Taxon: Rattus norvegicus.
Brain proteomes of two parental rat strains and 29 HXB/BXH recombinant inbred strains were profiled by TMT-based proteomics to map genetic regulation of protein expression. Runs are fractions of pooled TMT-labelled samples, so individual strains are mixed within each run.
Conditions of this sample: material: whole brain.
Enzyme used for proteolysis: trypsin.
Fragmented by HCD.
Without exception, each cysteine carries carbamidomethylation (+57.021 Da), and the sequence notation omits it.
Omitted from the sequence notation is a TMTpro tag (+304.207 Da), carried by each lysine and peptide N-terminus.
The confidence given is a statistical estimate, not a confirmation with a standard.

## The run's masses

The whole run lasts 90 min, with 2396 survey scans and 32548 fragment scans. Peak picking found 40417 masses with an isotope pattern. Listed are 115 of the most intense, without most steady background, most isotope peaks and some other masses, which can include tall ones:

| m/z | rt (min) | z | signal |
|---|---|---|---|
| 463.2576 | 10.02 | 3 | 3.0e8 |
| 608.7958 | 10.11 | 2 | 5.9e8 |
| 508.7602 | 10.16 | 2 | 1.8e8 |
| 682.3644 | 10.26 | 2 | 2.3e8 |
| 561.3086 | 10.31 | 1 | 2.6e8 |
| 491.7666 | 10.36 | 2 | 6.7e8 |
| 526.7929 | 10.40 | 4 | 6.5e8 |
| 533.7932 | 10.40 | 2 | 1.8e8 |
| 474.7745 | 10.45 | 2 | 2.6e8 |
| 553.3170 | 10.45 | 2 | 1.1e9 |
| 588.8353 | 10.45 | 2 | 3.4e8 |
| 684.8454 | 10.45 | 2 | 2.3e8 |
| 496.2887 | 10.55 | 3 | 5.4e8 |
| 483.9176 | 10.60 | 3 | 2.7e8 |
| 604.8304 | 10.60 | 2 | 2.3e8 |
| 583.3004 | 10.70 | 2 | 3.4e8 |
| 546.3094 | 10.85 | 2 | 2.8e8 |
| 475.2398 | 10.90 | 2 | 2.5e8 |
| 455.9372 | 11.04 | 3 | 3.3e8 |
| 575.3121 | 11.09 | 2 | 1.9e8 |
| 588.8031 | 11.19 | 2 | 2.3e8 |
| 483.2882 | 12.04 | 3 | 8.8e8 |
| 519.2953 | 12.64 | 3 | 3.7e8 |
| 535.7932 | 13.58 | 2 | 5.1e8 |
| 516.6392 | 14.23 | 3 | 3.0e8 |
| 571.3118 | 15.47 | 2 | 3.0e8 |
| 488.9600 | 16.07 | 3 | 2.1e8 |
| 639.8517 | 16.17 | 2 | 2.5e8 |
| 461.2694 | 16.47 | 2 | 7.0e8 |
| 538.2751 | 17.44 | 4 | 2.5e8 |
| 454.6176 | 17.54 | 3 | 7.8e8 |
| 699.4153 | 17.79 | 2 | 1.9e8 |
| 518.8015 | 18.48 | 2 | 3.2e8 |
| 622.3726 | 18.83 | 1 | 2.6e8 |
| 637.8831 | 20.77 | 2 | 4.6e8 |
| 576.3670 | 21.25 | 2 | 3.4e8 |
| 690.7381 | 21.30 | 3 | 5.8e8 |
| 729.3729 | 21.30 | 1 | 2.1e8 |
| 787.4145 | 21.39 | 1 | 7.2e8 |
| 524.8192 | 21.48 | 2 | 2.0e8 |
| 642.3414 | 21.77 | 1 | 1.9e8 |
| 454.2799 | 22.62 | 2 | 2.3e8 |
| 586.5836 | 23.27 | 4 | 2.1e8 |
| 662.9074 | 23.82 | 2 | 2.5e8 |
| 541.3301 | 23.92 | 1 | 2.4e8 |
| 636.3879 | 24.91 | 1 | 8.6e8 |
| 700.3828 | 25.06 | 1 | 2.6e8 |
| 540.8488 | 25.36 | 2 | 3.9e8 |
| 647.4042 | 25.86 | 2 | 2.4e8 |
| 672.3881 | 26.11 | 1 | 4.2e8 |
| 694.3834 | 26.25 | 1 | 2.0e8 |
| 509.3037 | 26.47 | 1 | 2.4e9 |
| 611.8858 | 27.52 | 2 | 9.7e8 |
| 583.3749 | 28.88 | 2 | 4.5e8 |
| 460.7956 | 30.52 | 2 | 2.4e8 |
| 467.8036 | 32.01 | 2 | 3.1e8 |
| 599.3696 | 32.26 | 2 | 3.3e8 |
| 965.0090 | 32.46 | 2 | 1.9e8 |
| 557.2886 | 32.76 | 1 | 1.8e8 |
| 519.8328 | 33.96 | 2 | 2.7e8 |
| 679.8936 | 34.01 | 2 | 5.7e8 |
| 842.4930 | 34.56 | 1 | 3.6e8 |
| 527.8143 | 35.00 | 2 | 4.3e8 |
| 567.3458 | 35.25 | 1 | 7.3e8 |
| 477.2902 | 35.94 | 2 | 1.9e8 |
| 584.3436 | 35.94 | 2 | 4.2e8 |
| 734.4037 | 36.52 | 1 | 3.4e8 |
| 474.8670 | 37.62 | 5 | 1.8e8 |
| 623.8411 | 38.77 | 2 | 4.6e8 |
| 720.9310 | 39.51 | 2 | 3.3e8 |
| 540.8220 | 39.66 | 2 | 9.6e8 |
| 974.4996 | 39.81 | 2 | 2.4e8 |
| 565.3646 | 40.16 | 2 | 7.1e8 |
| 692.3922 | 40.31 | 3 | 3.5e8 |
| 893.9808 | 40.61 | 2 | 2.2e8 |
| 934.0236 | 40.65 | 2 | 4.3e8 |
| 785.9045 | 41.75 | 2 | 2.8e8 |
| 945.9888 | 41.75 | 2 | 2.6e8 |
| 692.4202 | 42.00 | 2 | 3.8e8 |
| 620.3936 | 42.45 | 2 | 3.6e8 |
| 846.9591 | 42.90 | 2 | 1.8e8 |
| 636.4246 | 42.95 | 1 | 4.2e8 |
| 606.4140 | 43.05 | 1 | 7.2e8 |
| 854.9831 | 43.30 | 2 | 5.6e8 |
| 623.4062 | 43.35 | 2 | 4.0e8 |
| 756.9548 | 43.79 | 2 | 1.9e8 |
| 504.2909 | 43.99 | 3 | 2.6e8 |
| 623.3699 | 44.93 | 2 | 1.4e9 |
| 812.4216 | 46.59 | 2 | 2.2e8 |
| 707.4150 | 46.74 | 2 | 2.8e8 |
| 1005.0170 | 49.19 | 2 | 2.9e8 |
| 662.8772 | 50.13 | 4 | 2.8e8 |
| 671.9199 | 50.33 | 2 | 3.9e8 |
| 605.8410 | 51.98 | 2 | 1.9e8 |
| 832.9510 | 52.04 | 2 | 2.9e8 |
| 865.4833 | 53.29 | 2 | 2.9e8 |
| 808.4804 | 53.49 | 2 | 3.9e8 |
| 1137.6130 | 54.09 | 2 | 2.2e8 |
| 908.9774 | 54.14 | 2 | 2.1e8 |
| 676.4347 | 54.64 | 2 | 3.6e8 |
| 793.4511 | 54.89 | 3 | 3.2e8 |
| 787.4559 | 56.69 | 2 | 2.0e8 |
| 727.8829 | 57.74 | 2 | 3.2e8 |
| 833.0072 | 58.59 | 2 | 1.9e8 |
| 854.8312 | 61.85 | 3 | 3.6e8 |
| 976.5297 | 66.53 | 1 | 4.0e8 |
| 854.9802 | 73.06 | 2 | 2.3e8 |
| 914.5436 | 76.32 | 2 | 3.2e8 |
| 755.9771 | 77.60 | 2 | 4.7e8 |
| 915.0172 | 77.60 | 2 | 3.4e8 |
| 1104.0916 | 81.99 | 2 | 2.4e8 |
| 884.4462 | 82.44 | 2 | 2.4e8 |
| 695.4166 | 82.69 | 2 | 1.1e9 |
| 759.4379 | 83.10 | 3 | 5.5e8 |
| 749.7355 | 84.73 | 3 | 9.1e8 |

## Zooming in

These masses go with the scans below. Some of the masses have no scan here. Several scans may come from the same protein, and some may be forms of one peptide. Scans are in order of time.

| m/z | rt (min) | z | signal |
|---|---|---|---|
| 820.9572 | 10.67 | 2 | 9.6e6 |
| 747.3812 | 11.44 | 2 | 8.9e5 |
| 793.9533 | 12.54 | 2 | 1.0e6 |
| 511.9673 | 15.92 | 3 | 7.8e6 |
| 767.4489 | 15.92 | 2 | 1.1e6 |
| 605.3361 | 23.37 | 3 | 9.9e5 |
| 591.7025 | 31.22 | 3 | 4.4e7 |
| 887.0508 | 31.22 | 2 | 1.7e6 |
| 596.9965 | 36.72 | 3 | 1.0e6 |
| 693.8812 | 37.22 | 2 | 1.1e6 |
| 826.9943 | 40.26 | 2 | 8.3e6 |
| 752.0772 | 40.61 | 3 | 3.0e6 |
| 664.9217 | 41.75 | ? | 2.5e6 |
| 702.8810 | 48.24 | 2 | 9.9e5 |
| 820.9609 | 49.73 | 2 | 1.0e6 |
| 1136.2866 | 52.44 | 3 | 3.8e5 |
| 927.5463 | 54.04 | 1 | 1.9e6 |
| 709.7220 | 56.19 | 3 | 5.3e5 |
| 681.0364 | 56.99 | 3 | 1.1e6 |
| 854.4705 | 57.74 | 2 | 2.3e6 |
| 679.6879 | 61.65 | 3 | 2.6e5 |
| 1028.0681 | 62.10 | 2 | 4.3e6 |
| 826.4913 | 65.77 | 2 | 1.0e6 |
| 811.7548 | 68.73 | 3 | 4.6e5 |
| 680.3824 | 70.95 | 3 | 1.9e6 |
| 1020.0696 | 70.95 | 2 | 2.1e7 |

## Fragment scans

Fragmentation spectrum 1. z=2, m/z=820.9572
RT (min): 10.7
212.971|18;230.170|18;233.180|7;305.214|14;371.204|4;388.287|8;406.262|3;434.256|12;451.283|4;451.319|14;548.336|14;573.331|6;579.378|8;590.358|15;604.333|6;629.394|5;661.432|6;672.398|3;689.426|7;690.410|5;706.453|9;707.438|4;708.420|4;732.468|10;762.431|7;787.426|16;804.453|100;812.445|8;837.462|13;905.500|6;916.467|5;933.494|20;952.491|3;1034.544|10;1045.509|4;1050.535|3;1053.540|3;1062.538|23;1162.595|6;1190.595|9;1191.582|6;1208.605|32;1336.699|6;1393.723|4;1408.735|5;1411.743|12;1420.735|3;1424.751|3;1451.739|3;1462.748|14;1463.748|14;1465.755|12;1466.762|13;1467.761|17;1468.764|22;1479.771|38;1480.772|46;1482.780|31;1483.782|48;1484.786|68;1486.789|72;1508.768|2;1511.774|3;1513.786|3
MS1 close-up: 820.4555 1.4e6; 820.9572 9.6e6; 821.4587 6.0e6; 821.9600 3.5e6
Candidate sequences:
#1 ERVDEEQK 99%
Explained peaks: b4 (804.453), b6 (1062.538), b5 (933.494), b4-NH3 (787.426), b2 (590.358), y1 (451.319), tag ion (305.214), y4 (837.462), b1 (434.256), a6 (1034.544), b7 (1190.595), y2 (579.378), precursor-NH3 2+ (812.445), b3 (689.426), a3 (661.432), y7 2+ (604.333), a5 (905.500), b2-NH3 (573.331), a7 (1162.595), b5-NH3 (916.467), y3-H2O (690.410), b6-NH3 (1045.509), y3 (708.420), int. RVD (371.204), y5 (952.491), b3-NH3 (672.398), a1 (406.262)

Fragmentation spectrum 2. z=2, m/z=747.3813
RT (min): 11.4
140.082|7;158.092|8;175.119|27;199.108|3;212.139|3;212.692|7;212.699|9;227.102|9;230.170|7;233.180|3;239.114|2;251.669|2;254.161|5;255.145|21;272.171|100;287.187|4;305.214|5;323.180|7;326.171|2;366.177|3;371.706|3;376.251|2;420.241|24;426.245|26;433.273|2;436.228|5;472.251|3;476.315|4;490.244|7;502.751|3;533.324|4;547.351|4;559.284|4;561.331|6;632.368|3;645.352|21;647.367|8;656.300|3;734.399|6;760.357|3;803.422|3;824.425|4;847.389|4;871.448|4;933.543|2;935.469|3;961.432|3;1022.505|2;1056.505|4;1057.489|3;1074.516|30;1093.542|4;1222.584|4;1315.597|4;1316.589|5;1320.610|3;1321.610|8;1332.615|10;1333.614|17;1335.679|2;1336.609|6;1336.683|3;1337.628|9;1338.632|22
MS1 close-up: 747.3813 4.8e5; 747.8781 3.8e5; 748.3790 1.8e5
Candidate sequences:
#1 DLNSSNSAEPR 99%
Explained peaks: y2 (272.171), y10 (1074.516), y1 (175.119), b1 (420.241), y2-NH3 (255.145), int. EP (227.102), y1-NH3 (158.092), b3 (647.367), b4 (734.399), y2-H2O (254.161), tag ion (305.214), b2 (533.324), y10-H2O (1056.505), y5 (559.284), b9 (1222.584), y8 (847.389), b8 (1093.542), y9 (961.432), y7 (760.357), b6 (935.469), int. EP-CO (199.108), y4 (472.251), y6-NH3 (656.300), b5-H2O (803.422), y10-NH3 (1057.489), b7 (1022.505)

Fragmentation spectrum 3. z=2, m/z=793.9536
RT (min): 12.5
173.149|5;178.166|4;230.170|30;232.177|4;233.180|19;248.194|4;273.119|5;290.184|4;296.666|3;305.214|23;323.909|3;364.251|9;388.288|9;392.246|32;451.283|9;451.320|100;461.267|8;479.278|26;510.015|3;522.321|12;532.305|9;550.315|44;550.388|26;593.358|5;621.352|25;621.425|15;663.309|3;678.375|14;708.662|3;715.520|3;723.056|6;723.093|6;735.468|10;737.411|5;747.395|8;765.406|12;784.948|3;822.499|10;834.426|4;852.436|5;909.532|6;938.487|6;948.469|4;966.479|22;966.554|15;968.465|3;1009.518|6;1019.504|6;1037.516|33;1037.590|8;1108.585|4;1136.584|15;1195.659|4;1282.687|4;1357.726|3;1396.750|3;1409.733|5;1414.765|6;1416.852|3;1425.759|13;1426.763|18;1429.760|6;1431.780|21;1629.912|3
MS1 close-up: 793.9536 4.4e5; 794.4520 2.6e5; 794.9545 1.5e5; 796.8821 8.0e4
Candidate sequences:
#1 SSAAGSSNAVK 99%
Explained peaks: y1 (451.320), b3 (550.315), b9 (1037.516), b1 (392.246), b2 (479.278), y2 (550.388), b4 (621.352), tag ion (305.214), b8 (966.479), y7 (966.554), y3 (621.425), b10 (1136.584), b5 (678.375), b6 (765.406), a3 (522.321), y4 (735.468), y5 (822.499), b3-H2O (532.305), a1 (364.251), a2 (451.283), b2-H2O (461.267), b6-H2O (747.395), y8 (1037.590), a9 (1009.518), b9-H2O (1019.504), a8 (938.487), y6 (909.532), a4 (593.358), b7 (852.436), a6 (737.411), int. SNA (273.119), b8-H2O (948.469), a10 (1108.585), b7-H2O (834.426), y10 (1195.659), precursor-H2O 2+ (784.948)

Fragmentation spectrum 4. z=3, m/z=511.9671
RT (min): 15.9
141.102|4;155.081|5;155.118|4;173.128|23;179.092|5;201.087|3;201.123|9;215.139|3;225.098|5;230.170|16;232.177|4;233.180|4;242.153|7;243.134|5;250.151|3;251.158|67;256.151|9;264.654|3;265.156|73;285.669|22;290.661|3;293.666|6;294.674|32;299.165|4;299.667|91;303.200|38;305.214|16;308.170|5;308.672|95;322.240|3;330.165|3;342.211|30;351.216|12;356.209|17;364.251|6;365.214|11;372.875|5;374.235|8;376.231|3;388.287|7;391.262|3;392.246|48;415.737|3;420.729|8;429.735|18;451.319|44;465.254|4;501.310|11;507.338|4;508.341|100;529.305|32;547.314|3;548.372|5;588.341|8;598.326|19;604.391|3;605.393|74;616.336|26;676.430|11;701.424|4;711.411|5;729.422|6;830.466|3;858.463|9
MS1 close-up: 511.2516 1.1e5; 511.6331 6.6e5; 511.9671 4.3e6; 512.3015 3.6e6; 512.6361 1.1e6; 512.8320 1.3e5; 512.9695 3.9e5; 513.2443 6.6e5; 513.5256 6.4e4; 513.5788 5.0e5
Candidate sequences:
#1 SHSLEAPGK 99%
Explained peaks: y2 (508.341), b3 2+ (308.672), b3-H2O 2+ (299.667), y3 (605.393), b2 2+ (265.156), b1 (392.246), y1 (451.319), y3 2+ (303.200), b2 (529.305), b3 (616.336), int. SL-CO (173.128), b3-H2O (598.326), b5 2+ (429.735), b4-H2O 2+ (356.209), tag ion (305.214), a2 (501.310), b4 2+ (365.214), y4 (676.430), b2-H2O 2+ (256.151), int. SL (201.123), b5 (858.463), a3 (588.341), b5-H2O 2+ (420.729), b4 (729.422), a1 (364.251), int. LE (243.134), b4-H2O (711.411), int. HS (225.098), int. PG (155.081), b6 2+ (465.254), a4 (701.424), a5 (830.466), int. EA (201.087), int. LE-CO (215.139), int. SLE (330.165)

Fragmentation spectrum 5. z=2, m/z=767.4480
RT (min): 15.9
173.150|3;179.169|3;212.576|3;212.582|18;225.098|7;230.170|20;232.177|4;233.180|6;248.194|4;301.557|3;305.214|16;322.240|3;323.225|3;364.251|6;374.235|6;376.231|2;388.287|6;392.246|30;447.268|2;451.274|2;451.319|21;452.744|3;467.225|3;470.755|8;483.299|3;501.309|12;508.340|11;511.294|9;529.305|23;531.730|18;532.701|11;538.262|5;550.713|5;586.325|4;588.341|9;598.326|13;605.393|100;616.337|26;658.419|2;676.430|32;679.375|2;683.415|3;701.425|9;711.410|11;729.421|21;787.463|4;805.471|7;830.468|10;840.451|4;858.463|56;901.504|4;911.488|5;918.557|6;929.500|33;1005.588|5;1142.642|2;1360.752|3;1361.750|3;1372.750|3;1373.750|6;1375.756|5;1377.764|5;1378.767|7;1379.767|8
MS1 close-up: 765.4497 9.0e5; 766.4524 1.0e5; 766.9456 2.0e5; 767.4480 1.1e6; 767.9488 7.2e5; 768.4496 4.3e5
The same neutral mass as scan 4, at another charge and at about the same time. Shared peaks include that scan's b2, b3, b4, b5, y1, y2, y3 and y4.
Candidate sequences:
#1 SHSLEAPGK 99%
Explained peaks: y3 (605.393), b5 (858.463), b6 (929.500), y4 (676.430), b1 (392.246), b3 (616.337), b2 (529.305), y1 (451.319), b4 (729.421), tag ion (305.214), b3-H2O (598.326), a2 (501.309), y2 (508.340), b4-H2O (711.410), a5 (830.468), a4 (701.425), a3 (588.341), b2-H2O (511.294), y5 (805.471), int. HS (225.098), a1 (364.251), y6 (918.557), b6-H2O (911.488), y7 (1005.588), y5-H2O (787.463), a6 (901.504), b5-H2O (840.451), int. HSLE (467.225), y4-H2O (658.419), y8 (1142.642)

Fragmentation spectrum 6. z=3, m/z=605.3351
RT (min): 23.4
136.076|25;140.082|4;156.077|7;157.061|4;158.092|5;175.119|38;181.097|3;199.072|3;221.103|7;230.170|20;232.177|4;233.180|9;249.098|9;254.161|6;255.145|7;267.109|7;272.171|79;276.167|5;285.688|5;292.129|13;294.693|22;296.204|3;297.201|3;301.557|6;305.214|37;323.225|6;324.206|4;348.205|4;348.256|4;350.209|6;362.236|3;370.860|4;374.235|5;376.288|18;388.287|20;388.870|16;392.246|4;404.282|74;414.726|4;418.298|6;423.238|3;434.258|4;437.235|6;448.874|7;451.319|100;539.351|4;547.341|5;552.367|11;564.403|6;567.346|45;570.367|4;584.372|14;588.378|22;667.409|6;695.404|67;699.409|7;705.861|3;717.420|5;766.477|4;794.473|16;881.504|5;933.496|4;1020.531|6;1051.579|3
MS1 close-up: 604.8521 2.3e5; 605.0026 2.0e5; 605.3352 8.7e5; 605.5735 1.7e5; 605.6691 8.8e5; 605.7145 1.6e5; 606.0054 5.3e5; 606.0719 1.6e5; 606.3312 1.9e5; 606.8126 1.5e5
Candidate sequences:
#1 VYQVSSEEHK 99%
Explained peaks: y1 (451.319), b1 (404.282), b3 (695.404), b2 (567.346), tag ion (305.214), imm Y (136.076), y2 2+ (294.693), y2 (588.378), a1 (376.288), b4 (794.473), int. YQ (292.129), int. EH-H2O (249.098), int. EH (267.109), y3-H2O (699.409), y6 (1020.531), y3-H2O 2+ (350.209), a3 (667.409), y3 (717.420), b5 (881.504), y4-H2O 2+ (414.726), y5 (933.496), y2-H2O (570.367), a4 (766.477), a2 (539.351), y9 2+ (705.861)

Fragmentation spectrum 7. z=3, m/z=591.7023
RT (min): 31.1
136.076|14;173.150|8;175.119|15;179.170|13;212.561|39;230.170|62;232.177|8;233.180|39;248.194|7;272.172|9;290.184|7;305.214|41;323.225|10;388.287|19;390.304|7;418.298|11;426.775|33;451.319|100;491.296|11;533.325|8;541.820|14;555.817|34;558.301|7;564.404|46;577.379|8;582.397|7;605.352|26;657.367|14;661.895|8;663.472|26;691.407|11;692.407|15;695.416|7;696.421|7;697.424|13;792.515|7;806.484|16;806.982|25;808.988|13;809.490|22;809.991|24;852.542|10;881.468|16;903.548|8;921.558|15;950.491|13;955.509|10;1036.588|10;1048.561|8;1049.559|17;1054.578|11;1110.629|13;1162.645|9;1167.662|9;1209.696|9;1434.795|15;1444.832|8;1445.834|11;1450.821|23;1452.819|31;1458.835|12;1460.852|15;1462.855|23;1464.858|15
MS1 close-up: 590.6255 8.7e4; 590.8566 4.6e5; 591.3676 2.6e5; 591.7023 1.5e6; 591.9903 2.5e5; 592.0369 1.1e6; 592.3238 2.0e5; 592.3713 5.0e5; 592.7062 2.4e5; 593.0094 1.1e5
Candidate sequences:
#1 KDEEVLK 99%
Explained peaks: y1 (451.319), y2 (564.404), tag ion (305.214), b4 2+ (555.817), b2 2+ (426.775), y3 (663.472), b5 2+ (605.352), y5 (921.558), b4 (1110.629), b3 2+ (491.296), y6 (1036.588), b2 (852.542), b5 (1209.696), b6 2+ (661.895), y5-H2O (903.548), y4 (792.515)

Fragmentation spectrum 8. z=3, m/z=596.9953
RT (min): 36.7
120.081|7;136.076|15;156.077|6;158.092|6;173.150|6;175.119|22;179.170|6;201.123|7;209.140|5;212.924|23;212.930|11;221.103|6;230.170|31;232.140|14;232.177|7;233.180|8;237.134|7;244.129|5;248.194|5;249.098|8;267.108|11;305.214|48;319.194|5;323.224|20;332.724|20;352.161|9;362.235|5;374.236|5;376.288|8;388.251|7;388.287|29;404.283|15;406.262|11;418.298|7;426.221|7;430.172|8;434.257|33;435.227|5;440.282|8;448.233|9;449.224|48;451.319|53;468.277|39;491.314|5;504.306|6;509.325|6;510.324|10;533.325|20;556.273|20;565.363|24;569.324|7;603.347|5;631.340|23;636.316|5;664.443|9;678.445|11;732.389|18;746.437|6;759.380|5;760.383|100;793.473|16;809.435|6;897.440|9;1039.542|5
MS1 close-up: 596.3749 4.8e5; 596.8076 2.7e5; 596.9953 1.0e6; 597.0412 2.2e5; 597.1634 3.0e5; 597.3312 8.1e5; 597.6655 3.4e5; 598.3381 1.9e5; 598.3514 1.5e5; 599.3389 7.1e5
Candidate sequences:
#1 YYEHVDINK 99%
Explained peaks: b3 (760.383), y1 (451.319), tag ion (305.214), b4 2+ (449.224), b1 (468.277), y2 (565.363), b2 (631.340), b6 2+ (556.273), a3 (732.389), y4 (793.473), imm Y (136.076), int. EH (267.108), y3 (678.445), b4 (897.440), int. HVD (352.161), int. EH-H2O (249.098), a1 (440.282), int. YEH (430.172), int. HV (237.134), int. HV-CO (209.140), a2 (603.347)

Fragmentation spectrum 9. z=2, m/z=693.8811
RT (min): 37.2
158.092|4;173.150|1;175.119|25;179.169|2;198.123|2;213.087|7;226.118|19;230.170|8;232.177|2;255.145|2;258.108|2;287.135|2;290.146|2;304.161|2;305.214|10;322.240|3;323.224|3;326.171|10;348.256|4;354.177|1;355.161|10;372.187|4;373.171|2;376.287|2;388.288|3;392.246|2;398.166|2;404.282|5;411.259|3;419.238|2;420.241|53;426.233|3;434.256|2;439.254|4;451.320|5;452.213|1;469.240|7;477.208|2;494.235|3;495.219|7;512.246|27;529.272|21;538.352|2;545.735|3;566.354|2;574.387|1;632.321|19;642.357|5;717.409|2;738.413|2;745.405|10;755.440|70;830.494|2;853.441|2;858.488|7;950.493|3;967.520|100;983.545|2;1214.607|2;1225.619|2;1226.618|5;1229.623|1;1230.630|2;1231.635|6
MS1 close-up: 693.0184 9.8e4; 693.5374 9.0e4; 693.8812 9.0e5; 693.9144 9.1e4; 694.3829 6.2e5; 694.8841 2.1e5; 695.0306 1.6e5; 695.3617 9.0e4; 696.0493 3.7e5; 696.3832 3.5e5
Candidate sequences:
#1 DPDLLPQER 99%
Explained peaks: y8 (967.520), y6 (755.440), b1 (420.241), y4-NH3 (512.246), y1 (175.119), y4 (529.272), int. PQ (226.118), b3 (632.321), tag ion (305.214), b4 (745.405), int. PDL (326.171), int. PQE (355.161), int. PD (213.087), b5 (858.488), y5 (642.357), int. PDLL (439.254), y1-NH3 (158.092), y8-NH3 (950.493), y6-NH3 (738.413), y2-NH3 (287.135), a1 (392.246), int. PQ-CO (198.123), a4 (717.409), y2 (304.161), y7-NH3 (853.441), int. QE (258.108), a5 (830.494)

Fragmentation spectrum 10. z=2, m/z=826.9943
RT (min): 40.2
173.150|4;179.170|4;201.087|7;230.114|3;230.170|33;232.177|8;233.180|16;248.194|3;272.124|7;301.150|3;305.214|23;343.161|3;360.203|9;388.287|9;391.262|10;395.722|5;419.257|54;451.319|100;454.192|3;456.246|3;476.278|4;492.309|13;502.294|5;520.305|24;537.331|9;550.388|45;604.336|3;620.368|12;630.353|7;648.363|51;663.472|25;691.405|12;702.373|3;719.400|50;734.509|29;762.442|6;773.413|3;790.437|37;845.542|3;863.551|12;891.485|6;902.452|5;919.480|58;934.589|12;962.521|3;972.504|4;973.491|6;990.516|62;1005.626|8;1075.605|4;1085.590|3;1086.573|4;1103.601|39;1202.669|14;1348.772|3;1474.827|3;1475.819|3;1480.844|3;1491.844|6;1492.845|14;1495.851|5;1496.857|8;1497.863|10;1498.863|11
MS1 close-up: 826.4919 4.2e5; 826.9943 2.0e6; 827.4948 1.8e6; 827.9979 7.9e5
Candidate sequences:
#1 NTQAAEALVK 99%
Explained peaks: y1 (451.319), b7 (990.516), b6 (919.480), b1 (419.257), b3 (648.363), b4 (719.400), y2 (550.388), b8 (1103.601), b5 (790.437), y4 (734.509), y3 (663.472), b2 (520.305), tag ion (305.214), b9 (1202.669), a2 (492.309), y5 (863.551), y6 (934.589), a3 (620.368), a4 (691.405), a1 (391.262), y7 (1005.626), b3-H2O (630.353), int. AAE (272.124), int. AE (201.087), a5 (762.442), b7-NH3 (973.491), a6 (891.485), b2-H2O (502.294), b6-NH3 (902.452), a8 (1075.605), b8-NH3 (1086.573), b7-H2O (972.504), b8-H2O (1085.590), y5-H2O (845.542), b4-NH3 (702.373), int. TQ (230.114), int. AAEA (343.161), a7 (962.521), b5-NH3 (773.413), int. TQA (301.150)

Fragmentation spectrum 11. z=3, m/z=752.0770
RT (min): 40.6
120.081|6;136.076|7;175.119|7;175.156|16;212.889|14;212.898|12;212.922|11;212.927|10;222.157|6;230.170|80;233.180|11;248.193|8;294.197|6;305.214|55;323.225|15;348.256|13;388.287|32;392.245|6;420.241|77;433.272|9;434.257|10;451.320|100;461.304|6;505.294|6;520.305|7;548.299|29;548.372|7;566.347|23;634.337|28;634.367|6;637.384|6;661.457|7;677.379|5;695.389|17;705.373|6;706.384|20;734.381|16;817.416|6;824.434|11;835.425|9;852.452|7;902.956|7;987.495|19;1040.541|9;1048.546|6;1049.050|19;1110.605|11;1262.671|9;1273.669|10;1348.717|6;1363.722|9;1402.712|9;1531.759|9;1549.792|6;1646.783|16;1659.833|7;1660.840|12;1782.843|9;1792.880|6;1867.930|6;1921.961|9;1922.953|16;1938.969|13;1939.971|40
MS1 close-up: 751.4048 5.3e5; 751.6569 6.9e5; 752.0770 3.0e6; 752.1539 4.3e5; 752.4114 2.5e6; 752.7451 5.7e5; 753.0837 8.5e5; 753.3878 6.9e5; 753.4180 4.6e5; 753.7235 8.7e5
Candidate sequences:
#1 DQWTKYEEDK 99%
Explained peaks: y1 (451.320), b1 (420.241), tag ion (305.214), b2 (548.299), y2 (566.347), a3 (706.384), y5 (987.495), y3 (695.389), b3 (734.381), y4 (824.434), b4 (835.425), imm Y (136.076), a2 (520.305), b4-H2O (817.416), a1 (392.245), b5 2+ (634.367), y3-H2O (677.379)

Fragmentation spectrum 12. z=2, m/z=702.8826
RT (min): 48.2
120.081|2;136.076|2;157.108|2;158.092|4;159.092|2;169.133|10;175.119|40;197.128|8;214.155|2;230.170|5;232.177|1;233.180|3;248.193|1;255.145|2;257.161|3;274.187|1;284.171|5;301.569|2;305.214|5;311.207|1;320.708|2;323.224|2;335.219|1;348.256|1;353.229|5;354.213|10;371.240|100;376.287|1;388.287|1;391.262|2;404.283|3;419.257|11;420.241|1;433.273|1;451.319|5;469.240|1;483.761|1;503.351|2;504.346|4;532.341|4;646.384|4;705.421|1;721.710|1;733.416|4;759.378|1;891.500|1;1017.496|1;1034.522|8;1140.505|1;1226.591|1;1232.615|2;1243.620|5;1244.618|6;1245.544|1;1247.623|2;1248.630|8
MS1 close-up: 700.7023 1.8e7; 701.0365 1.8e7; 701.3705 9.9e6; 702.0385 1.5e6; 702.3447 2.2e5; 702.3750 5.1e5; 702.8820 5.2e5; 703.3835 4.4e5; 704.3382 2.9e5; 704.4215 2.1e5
Candidate sequences:
#1 NLNSWDPVR 99%
Explained peaks: y3 (371.240), y1 (175.119), b1 (419.257), int. PV-CO (169.133), y3-NH3 (354.213), b6 (1034.522), int. PV (197.128), tag ion (305.214), y3-H2O (353.229), a2 (504.346), y1-NH3 (158.092), b2 (532.341), b3 (646.384), b4 (733.416), y2-NH3 (257.161), imm W (159.092), a1 (391.262), y1-H2O (157.108), b6-NH3 (1017.496), a4 (705.421), y4-NH3 (469.240), y6 (759.378), y2 (274.187)

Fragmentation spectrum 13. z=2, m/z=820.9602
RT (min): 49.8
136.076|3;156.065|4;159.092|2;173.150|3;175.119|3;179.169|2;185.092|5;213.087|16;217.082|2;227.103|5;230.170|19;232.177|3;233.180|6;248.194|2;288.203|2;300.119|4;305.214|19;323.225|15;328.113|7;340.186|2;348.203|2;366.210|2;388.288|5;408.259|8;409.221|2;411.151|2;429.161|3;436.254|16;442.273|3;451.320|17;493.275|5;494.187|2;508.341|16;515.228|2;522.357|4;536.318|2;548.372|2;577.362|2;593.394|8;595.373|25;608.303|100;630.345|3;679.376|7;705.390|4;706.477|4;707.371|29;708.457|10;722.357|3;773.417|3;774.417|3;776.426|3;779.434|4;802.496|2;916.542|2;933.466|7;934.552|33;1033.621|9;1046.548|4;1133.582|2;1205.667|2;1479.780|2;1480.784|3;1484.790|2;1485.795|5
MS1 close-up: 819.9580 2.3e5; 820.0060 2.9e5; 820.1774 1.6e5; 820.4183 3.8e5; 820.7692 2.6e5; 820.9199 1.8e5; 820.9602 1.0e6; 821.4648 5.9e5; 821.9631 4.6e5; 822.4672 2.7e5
Candidate sequences:
#1 MGDVPEISGK 99%
Explained peaks: b3 (608.303), y6 (934.552), b4 (707.371), y3 (595.373), tag ion (305.214), y1 (451.320), y2 (508.341), b1 (436.254), y4 (708.457), y7 (1033.621), a1 (408.259), a4 (679.376), b6 (933.466), int. PE (227.103), b2 (493.275), b7 (1046.548), y9 (1205.667), y6-H2O (916.542), int. PEI (340.186), y3-H2O (577.362), b8 (1133.582)

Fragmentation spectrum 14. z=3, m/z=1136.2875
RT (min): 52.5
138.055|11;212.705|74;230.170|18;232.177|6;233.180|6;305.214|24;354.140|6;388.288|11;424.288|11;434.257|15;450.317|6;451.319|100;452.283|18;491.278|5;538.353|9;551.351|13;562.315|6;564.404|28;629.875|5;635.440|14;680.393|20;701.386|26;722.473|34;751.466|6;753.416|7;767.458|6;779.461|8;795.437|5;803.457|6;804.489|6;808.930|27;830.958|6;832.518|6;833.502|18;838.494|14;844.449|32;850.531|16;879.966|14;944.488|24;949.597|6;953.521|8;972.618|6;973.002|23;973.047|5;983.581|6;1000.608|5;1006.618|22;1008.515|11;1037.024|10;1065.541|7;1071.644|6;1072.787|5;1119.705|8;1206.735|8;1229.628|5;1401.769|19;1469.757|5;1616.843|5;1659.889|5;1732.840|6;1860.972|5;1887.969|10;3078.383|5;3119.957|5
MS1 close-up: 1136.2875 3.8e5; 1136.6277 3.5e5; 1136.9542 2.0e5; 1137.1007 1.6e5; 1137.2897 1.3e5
Candidate sequences:
#1 ELTRPVASQDSQAAEGAGGASLGVQSALK 99%
Explained peaks: y1 (451.319), y4 (722.473), b13 2+ (844.449), y2 (564.404), b12 2+ (808.930), b10 2+ (701.386), b15 2+ (944.488), tag ion (305.214), b16 2+ (973.002), y7 (1006.618), b10 (1401.769), y5-NH3 (833.502), y5 (850.531), b1 (434.257), b14 2+ (879.966), y3 (635.440), y8-H2O 2+ (551.351), b17 2+ (1008.515), b15 (1887.969), b18 2+ (1037.024), y8 (1119.705), y9 (1206.735), b19 2+ (1065.541), b4 (804.489), y5-H2O (832.518), a6 (972.618), y6 (949.597), b6-NH3 (983.581), b7 (1071.644), b28-H2O 2+ (1469.757), b23 2+ (1229.628), b12 (1616.843), b6 (1000.608)

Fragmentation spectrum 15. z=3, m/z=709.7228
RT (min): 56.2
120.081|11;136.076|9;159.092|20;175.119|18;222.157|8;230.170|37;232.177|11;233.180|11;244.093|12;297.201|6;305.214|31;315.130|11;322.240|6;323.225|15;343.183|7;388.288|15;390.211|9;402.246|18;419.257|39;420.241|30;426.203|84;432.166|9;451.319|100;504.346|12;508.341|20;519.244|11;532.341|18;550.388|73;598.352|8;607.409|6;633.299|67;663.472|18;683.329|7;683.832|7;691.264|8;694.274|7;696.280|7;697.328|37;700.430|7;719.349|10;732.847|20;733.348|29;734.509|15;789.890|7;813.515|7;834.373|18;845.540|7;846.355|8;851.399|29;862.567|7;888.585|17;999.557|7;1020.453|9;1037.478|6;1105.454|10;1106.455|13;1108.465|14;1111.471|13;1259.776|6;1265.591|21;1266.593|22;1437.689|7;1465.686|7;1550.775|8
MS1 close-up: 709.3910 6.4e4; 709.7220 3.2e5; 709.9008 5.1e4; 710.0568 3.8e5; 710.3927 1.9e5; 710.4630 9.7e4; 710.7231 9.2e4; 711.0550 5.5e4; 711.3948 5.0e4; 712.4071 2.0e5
Candidate sequences:
#1 DRCDWIDQAIVK 99%
Explained peaks: y1 (451.319), b4 2+ (426.203), y2 (550.388), b7 2+ (633.299), b8 2+ (697.328), tag ion (305.214), b1 (420.241), b9 2+ M+1 (733.348), b4 (851.399), b7 M+1 (1266.593), b7 (1265.591), b9 2+ (732.847), imm W (159.092), y3 (663.472), b4-NH3 (834.373), y4 (734.509), int. DQ (244.093), int. DQA (315.130), b5 2+ (519.244), b3-NH3 (719.349), b5-NH3 (1020.453), int. RCD (432.166), y5 (862.567), y5-NH3 (845.540), b5 (1037.478)

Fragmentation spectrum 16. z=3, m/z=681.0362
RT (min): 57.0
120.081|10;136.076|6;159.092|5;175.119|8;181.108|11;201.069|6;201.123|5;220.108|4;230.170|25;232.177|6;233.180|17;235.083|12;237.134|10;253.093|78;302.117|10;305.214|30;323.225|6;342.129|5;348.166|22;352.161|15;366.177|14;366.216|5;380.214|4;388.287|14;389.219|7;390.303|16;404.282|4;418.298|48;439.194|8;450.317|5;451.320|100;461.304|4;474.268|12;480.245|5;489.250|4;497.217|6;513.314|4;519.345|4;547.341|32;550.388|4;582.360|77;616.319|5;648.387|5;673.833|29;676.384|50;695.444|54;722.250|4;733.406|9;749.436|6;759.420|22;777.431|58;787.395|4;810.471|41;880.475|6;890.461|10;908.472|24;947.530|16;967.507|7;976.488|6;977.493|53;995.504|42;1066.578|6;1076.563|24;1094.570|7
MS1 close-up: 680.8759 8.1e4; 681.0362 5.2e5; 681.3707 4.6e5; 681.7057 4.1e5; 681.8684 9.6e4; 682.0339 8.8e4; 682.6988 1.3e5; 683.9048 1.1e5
Candidate sequences:
#1 IEETMSVHDIMK 99%
Explained peaks: y1 (451.320), int. HD (253.093), y2 (582.360), b4 (777.431), y3 (695.444), b6-H2O (977.493), b3 (676.384), b1 (418.298), b6 (995.504), y4 (810.471), b2 (547.341), tag ion (305.214), b9 2+ (673.833), b5 (908.472), b7-H2O (1076.563), b4-H2O (759.420), y5 (947.530), a1 (390.303), int. VHD (352.161), int. HDI (366.177), y5 2+ (474.268), b5-H2O (890.461), int. VH (237.134), int. SVHD (439.194), a6 (967.507), b7 (1094.570), a7 (1066.578), a4 (749.436), a5 (880.475), int. HDIM (497.217), b8 2+ (616.319), a3 (648.387), a2 (519.345)

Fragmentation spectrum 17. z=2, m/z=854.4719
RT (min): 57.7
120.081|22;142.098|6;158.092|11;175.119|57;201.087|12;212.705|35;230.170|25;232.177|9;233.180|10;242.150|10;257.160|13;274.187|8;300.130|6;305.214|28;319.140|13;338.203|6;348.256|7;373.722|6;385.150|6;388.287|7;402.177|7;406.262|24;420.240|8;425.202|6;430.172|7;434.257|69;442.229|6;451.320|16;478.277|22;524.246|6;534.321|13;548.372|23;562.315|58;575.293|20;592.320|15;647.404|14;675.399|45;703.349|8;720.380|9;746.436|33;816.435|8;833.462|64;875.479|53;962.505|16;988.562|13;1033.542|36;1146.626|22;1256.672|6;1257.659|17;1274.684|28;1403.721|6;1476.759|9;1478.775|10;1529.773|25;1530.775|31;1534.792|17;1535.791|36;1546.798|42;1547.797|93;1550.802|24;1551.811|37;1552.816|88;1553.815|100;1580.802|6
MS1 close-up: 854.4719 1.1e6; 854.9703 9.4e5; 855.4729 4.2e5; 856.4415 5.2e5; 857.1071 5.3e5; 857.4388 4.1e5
Candidate sequences:
#1 EQLAELQNGFVR 99%
Explained peaks: b1 (434.257), y7 (833.462), b2 (562.315), y1 (175.119), b5 (875.479), b3 (675.399), y9 (1033.542), b4 (746.436), y11 (1274.684), tag ion (305.214), a1 (406.262), y10 (1146.626), imm F (120.081), y4 (478.277), y5-NH3 (575.293), y11-NH3 (1257.659), y8 (962.505), y5 (592.320), a3 (647.404), y2-NH3 (257.160), a2 (534.321), b6 (988.562), int. NGF (319.140), int. AE (201.087), y1-NH3 (158.092), int. QL (242.150), y6 (720.380), y7-NH3 (816.435), y6-NH3 (703.349), y2 (274.187), y11-H2O (1256.672), int. QLAE (442.229), int. QNG (300.130)

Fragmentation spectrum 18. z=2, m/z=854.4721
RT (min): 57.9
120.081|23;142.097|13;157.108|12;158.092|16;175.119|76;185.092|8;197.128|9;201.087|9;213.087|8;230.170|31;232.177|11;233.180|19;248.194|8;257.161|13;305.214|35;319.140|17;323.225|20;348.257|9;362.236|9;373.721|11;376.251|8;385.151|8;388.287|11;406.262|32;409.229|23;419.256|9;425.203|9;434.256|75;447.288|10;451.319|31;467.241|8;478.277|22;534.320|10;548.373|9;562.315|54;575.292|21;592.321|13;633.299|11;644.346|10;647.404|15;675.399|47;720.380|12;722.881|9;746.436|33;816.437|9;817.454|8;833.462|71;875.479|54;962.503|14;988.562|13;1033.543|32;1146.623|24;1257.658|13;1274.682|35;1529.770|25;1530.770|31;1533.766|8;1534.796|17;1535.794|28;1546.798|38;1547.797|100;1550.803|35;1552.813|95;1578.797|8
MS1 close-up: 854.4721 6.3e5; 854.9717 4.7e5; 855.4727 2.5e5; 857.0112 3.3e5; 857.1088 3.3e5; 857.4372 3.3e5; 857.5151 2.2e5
Same precursor as scan 17 and at about the same time. The peaks in common include that scan's y4, y5, y6, y7, y8, y9, y10 and y11.
Candidate sequences:
#1 EQLAELQNGFVR 99%
Explained peaks: y1 (175.119), b1 (434.256), y7 (833.462), b2 (562.315), b5 (875.479), b3 (675.399), y11 (1274.682), tag ion (305.214), b4 (746.436), a1 (406.262), y9 (1033.543), y10 (1146.623), imm F (120.081), y4 (478.277), y5-NH3 (575.292), int. NGF (319.140), y1-NH3 (158.092), a3 (647.404), y8 (962.503), y2-NH3 (257.161), b6 (988.562), y5 (592.321), y11-NH3 (1257.658), y6 (720.380), y1-H2O (157.108), a2 (534.320), int. AE (201.087), y7-NH3 (816.437)

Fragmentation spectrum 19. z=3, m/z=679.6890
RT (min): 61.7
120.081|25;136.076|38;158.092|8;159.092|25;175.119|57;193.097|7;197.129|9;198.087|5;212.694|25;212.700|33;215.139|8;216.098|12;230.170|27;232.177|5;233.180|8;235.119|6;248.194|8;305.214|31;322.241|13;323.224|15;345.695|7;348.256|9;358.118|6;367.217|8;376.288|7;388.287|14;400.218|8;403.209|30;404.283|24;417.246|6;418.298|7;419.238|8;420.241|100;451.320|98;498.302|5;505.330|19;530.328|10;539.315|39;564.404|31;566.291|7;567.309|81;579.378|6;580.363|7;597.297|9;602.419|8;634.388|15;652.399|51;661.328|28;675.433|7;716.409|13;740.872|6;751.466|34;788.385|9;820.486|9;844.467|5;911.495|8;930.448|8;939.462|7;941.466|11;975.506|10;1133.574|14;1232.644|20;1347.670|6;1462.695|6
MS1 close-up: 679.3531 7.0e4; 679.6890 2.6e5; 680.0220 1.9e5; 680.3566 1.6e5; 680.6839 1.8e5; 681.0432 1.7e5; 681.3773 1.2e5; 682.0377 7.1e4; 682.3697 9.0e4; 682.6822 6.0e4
Candidate sequences:
#1 NRDDVGTMQWLLER 99%
Explained peaks: y1 (175.119), tag ion (305.214), b4 2+ (403.209), b9 2+ (661.328), imm W (159.092), y10 (1232.644), y9 (1133.574), y5 (716.409), y7 (975.506), y4 (530.328), b4-NH3 (788.385), b8 2+ (597.297), y1-NH3 (158.092), y3-NH3 (400.218), b3 2+ (345.695), y11 (1347.670), y3 (417.246), y12 (1462.695), y6 (844.467)

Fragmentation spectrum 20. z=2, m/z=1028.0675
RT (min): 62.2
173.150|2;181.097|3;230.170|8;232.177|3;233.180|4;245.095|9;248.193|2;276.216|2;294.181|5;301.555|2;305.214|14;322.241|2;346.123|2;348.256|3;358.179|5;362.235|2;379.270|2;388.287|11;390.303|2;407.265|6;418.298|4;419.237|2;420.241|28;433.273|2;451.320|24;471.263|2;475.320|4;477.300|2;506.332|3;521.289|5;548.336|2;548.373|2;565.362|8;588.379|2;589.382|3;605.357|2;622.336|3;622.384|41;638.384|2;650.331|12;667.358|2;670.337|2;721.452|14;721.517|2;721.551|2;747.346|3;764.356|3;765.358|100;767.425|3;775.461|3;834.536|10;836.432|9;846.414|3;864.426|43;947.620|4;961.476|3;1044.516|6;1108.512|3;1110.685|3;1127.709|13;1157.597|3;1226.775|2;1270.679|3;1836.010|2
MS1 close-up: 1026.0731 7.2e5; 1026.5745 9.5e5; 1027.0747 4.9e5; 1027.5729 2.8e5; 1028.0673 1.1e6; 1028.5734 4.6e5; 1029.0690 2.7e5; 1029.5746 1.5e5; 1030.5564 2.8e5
Candidate sequences:
#1 DTEDVPM[+15.9949]ILVGNK 99%
Explained peaks: b4 (765.358), b5 (864.426), y3 (622.384), b1 (420.241), y1 (451.320), y4 (721.452), tag ion (305.214), y8-CH4SO (1127.709), b3 (650.331), y5 (834.536), int. PM[+15.9949] (245.095), a5 (836.432), y2 (565.362), b7-CH4SO (1044.516), b2 (521.289), int. PM[+15.9949]I (358.179), y6 (947.620), a3 (622.336), b8-CH4SO (1157.597), b5-H2O (846.414), b4-H2O (747.346), b6 (961.476), b9-CH4SO (1270.679), b7 (1108.512), y9-CH4SO (1226.775), y3-NH3 (605.357), int. PM[+15.9949]IL (471.263), y2-NH3 (548.336), int. TED (346.123)

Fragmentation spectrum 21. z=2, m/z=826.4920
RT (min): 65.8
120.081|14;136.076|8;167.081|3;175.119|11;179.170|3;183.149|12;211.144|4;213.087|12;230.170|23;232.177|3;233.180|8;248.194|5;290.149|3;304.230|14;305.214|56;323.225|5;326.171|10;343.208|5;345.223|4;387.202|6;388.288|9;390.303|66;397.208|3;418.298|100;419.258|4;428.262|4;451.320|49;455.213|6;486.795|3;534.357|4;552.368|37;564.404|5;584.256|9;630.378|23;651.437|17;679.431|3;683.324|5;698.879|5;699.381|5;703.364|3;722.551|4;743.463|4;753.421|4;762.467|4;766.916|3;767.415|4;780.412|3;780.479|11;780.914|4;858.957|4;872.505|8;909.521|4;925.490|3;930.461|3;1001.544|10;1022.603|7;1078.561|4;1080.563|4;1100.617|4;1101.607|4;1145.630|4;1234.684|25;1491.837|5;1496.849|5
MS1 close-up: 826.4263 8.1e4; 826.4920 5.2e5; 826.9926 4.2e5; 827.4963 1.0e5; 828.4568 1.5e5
Candidate sequences:
#1 LPDLEEVTK 99%
Explained peaks: b1 (418.298), a1 (390.303), tag ion (305.214), y1 (451.320), y2 (552.368), y8 (1234.684), b3 (630.378), y3 (651.437), int. PD (213.087), y4 (780.479), b6 (1001.544), int. PDL (326.171), int. PDLEE (584.256), b5 (872.505), y6 (1022.603), int. PDLE (455.213), int. PDLEEV (683.324), y5 (909.521), b7 (1100.617), y4-H2O (762.467), y2-H2O (534.357), b4 (743.463)

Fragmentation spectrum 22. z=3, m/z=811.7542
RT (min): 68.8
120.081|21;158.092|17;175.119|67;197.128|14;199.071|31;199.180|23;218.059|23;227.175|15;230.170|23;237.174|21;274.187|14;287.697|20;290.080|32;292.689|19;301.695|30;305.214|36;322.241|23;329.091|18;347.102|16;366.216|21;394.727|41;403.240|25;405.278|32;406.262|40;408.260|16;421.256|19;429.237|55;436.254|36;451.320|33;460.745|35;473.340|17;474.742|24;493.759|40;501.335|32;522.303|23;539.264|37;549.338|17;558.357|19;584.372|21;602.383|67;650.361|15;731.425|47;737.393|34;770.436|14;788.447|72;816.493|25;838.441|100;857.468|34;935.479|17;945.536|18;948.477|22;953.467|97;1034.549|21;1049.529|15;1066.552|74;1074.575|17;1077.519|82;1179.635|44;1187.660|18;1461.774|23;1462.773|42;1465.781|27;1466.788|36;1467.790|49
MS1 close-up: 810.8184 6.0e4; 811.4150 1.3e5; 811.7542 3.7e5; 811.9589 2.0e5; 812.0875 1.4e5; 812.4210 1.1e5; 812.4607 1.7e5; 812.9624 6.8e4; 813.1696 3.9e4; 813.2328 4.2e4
Candidate sequences:
#1 M[+15.9949]ITEGCEILLDTSQTFVR 90%
Explained peaks: y7 (838.441), y8 (953.467), b7-CH4SO (1077.519), y9 (1066.552), b5-CH4SO (788.447), y1 (175.119), b3-CH4SO (602.383), b4-CH4SO (731.425), y10 (1179.635), tag ion (305.214), y6 (737.393), b2-CH4SO (501.335), y4 (522.303), b6-CH4SO (948.477), imm F (120.081), y3 (421.256), int. EGC-H2O (329.091), y1-NH3 (158.092), int. EGC (347.102), y9-NH3 (1049.529), y5 (650.361), y2 (274.187)
Probable second peptide in the scan: MIEEAGVIISTR, charge 2, m/z 811.96; its peaks: b2 (549.338), y8 (816.493), b6 (935.479), y9 (945.536), b7 (1034.549), y10 (1074.575), y11 (1187.660)

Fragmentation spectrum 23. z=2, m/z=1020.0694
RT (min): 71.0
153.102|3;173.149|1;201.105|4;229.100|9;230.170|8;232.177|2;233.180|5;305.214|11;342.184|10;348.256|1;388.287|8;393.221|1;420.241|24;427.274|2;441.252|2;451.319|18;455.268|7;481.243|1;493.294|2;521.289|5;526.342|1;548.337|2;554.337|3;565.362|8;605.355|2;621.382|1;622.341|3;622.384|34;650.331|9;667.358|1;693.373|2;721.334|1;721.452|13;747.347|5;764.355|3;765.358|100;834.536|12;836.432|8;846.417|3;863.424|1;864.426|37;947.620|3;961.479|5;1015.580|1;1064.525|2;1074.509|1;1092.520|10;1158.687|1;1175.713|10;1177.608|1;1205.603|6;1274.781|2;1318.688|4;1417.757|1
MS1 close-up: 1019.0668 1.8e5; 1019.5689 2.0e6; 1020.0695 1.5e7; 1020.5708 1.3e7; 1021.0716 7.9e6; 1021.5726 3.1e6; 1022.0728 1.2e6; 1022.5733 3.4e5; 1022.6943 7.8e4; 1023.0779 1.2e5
Against scan 20, this peptide measures about 16.00 Da lighter. Shared peaks include that scan's b5, b6, y1, y2, y3, y4, y5 and y6. Moved by the same mass: scan 20's b7 to 1092.520.
Candidate sequences:
#1 DTEDVPMILVGNK 99%
Explained peaks: b4 (765.358), b5 (864.426), y3 (622.384), b1 (420.241), y1 (451.319), y4 (721.452), y5 (834.536), tag ion (305.214), b7 (1092.520), y8 (1175.713), int. PMI (342.184), int. PM (229.100), b3 (650.331), y2 (565.362), a5 (836.432), int. PMIL (455.268), b8 (1205.603), b2 (521.289), b6 (961.479), b4-H2O (747.347), b9 (1318.688), int. PM-CO (201.105), b5-H2O (846.417), a3 (622.341), y6 (947.620), int. PMILV (554.337), y3-NH3 (605.355), y2-NH3 (548.337), a2 (493.294), y9 (1274.781), a7 (1064.525), int. VPMI (441.252), y8-NH3 (1158.687), a8 (1177.608), b7-H2O (1074.509), b10 (1417.757)

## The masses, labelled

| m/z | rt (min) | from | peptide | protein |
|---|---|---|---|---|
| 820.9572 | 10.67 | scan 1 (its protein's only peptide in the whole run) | ERVDEEQK | Scg2 (rests on one peptide) |
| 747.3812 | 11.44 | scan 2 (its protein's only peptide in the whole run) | DLNSSNSAEPR | Pdzrn3 (rests on one peptide) |
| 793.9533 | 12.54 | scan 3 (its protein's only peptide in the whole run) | SSAAGSSNAVK | Rabl3 (rests on one peptide) |
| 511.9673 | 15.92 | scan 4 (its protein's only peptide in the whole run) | SHSLEAPGK | Dlgap3 (rests on one peptide) |
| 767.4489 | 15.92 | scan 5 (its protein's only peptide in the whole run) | SHSLEAPGK | Dlgap3 (rests on one peptide) |
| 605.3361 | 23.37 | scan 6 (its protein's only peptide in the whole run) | VYQVSSEEHK | Fmn2 (rests on one peptide) |
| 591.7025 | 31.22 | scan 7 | KDEEVLK | Ddx39b |
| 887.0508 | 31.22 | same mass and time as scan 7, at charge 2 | KDEEVLK | Ddx39b |
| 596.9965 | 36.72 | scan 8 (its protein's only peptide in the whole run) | YYEHVDINK | Ap4s1 (rests on one peptide) |
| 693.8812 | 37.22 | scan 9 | DPDLLPQER | Rasgrf1 (or a close relative) |
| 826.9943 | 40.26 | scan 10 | NTQAAEALVK | Dst |
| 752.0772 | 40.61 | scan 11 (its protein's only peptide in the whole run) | DQWTKYEEDK | Uqcrb (rests on one peptide) |
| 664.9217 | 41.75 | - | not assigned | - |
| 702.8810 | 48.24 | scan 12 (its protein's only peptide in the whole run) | NLNSWDPVR | Nlrx1 (rests on one peptide) |
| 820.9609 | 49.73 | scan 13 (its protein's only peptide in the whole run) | MGDVPEISGK | Ubp1 (rests on one peptide) |
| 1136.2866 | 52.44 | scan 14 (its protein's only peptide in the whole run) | ELTRPVASQDSQAAEGAGGASLGVQSALK | Kank2 (rests on one peptide) |
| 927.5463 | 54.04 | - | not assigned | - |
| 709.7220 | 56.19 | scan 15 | DRCDWIDQAIVK | Dst |
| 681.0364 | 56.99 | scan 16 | IEETMSVHDIMK | Ank3 |
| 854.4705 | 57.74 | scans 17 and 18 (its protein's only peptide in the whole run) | EQLAELQNGFVR | Golga2 (rests on one peptide) |
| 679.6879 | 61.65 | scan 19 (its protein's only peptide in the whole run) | NRDDVGTMQWLLER | Stox2 (rests on one peptide) |
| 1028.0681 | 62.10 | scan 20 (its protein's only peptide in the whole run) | DTEDVPM[+15.9949]ILVGNK | Rap1a (rests on one peptide) |
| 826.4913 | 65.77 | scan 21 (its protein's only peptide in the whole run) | LPDLEEVTK | Dnase2 (rests on one peptide) |
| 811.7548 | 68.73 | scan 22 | M[+15.9949]ITEGCEILLDTSQTFVR | Rasgrf1 |
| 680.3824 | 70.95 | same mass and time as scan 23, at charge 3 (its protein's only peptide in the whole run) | DTEDVPMILVGNK | Rap1a (rests on one peptide) |
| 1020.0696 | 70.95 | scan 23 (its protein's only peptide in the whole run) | DTEDVPMILVGNK | Rap1a (rests on one peptide) |

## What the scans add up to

- Scans 9 and 22: 2 peptides of Ras-specific guanine nucleotide-releasing factor 1 (Rasgrf1, P28818). These scans cover residues 442-459 and 960-968 of its 1244 residues. 1 of the peptides could also come from a close relative.
- Scans 10 and 15: 2 peptides of Dystonin (Dst, A0A8I5ZQD4). These scans cover residues 1357-1366 and 4819-4830 of its 7701 residues.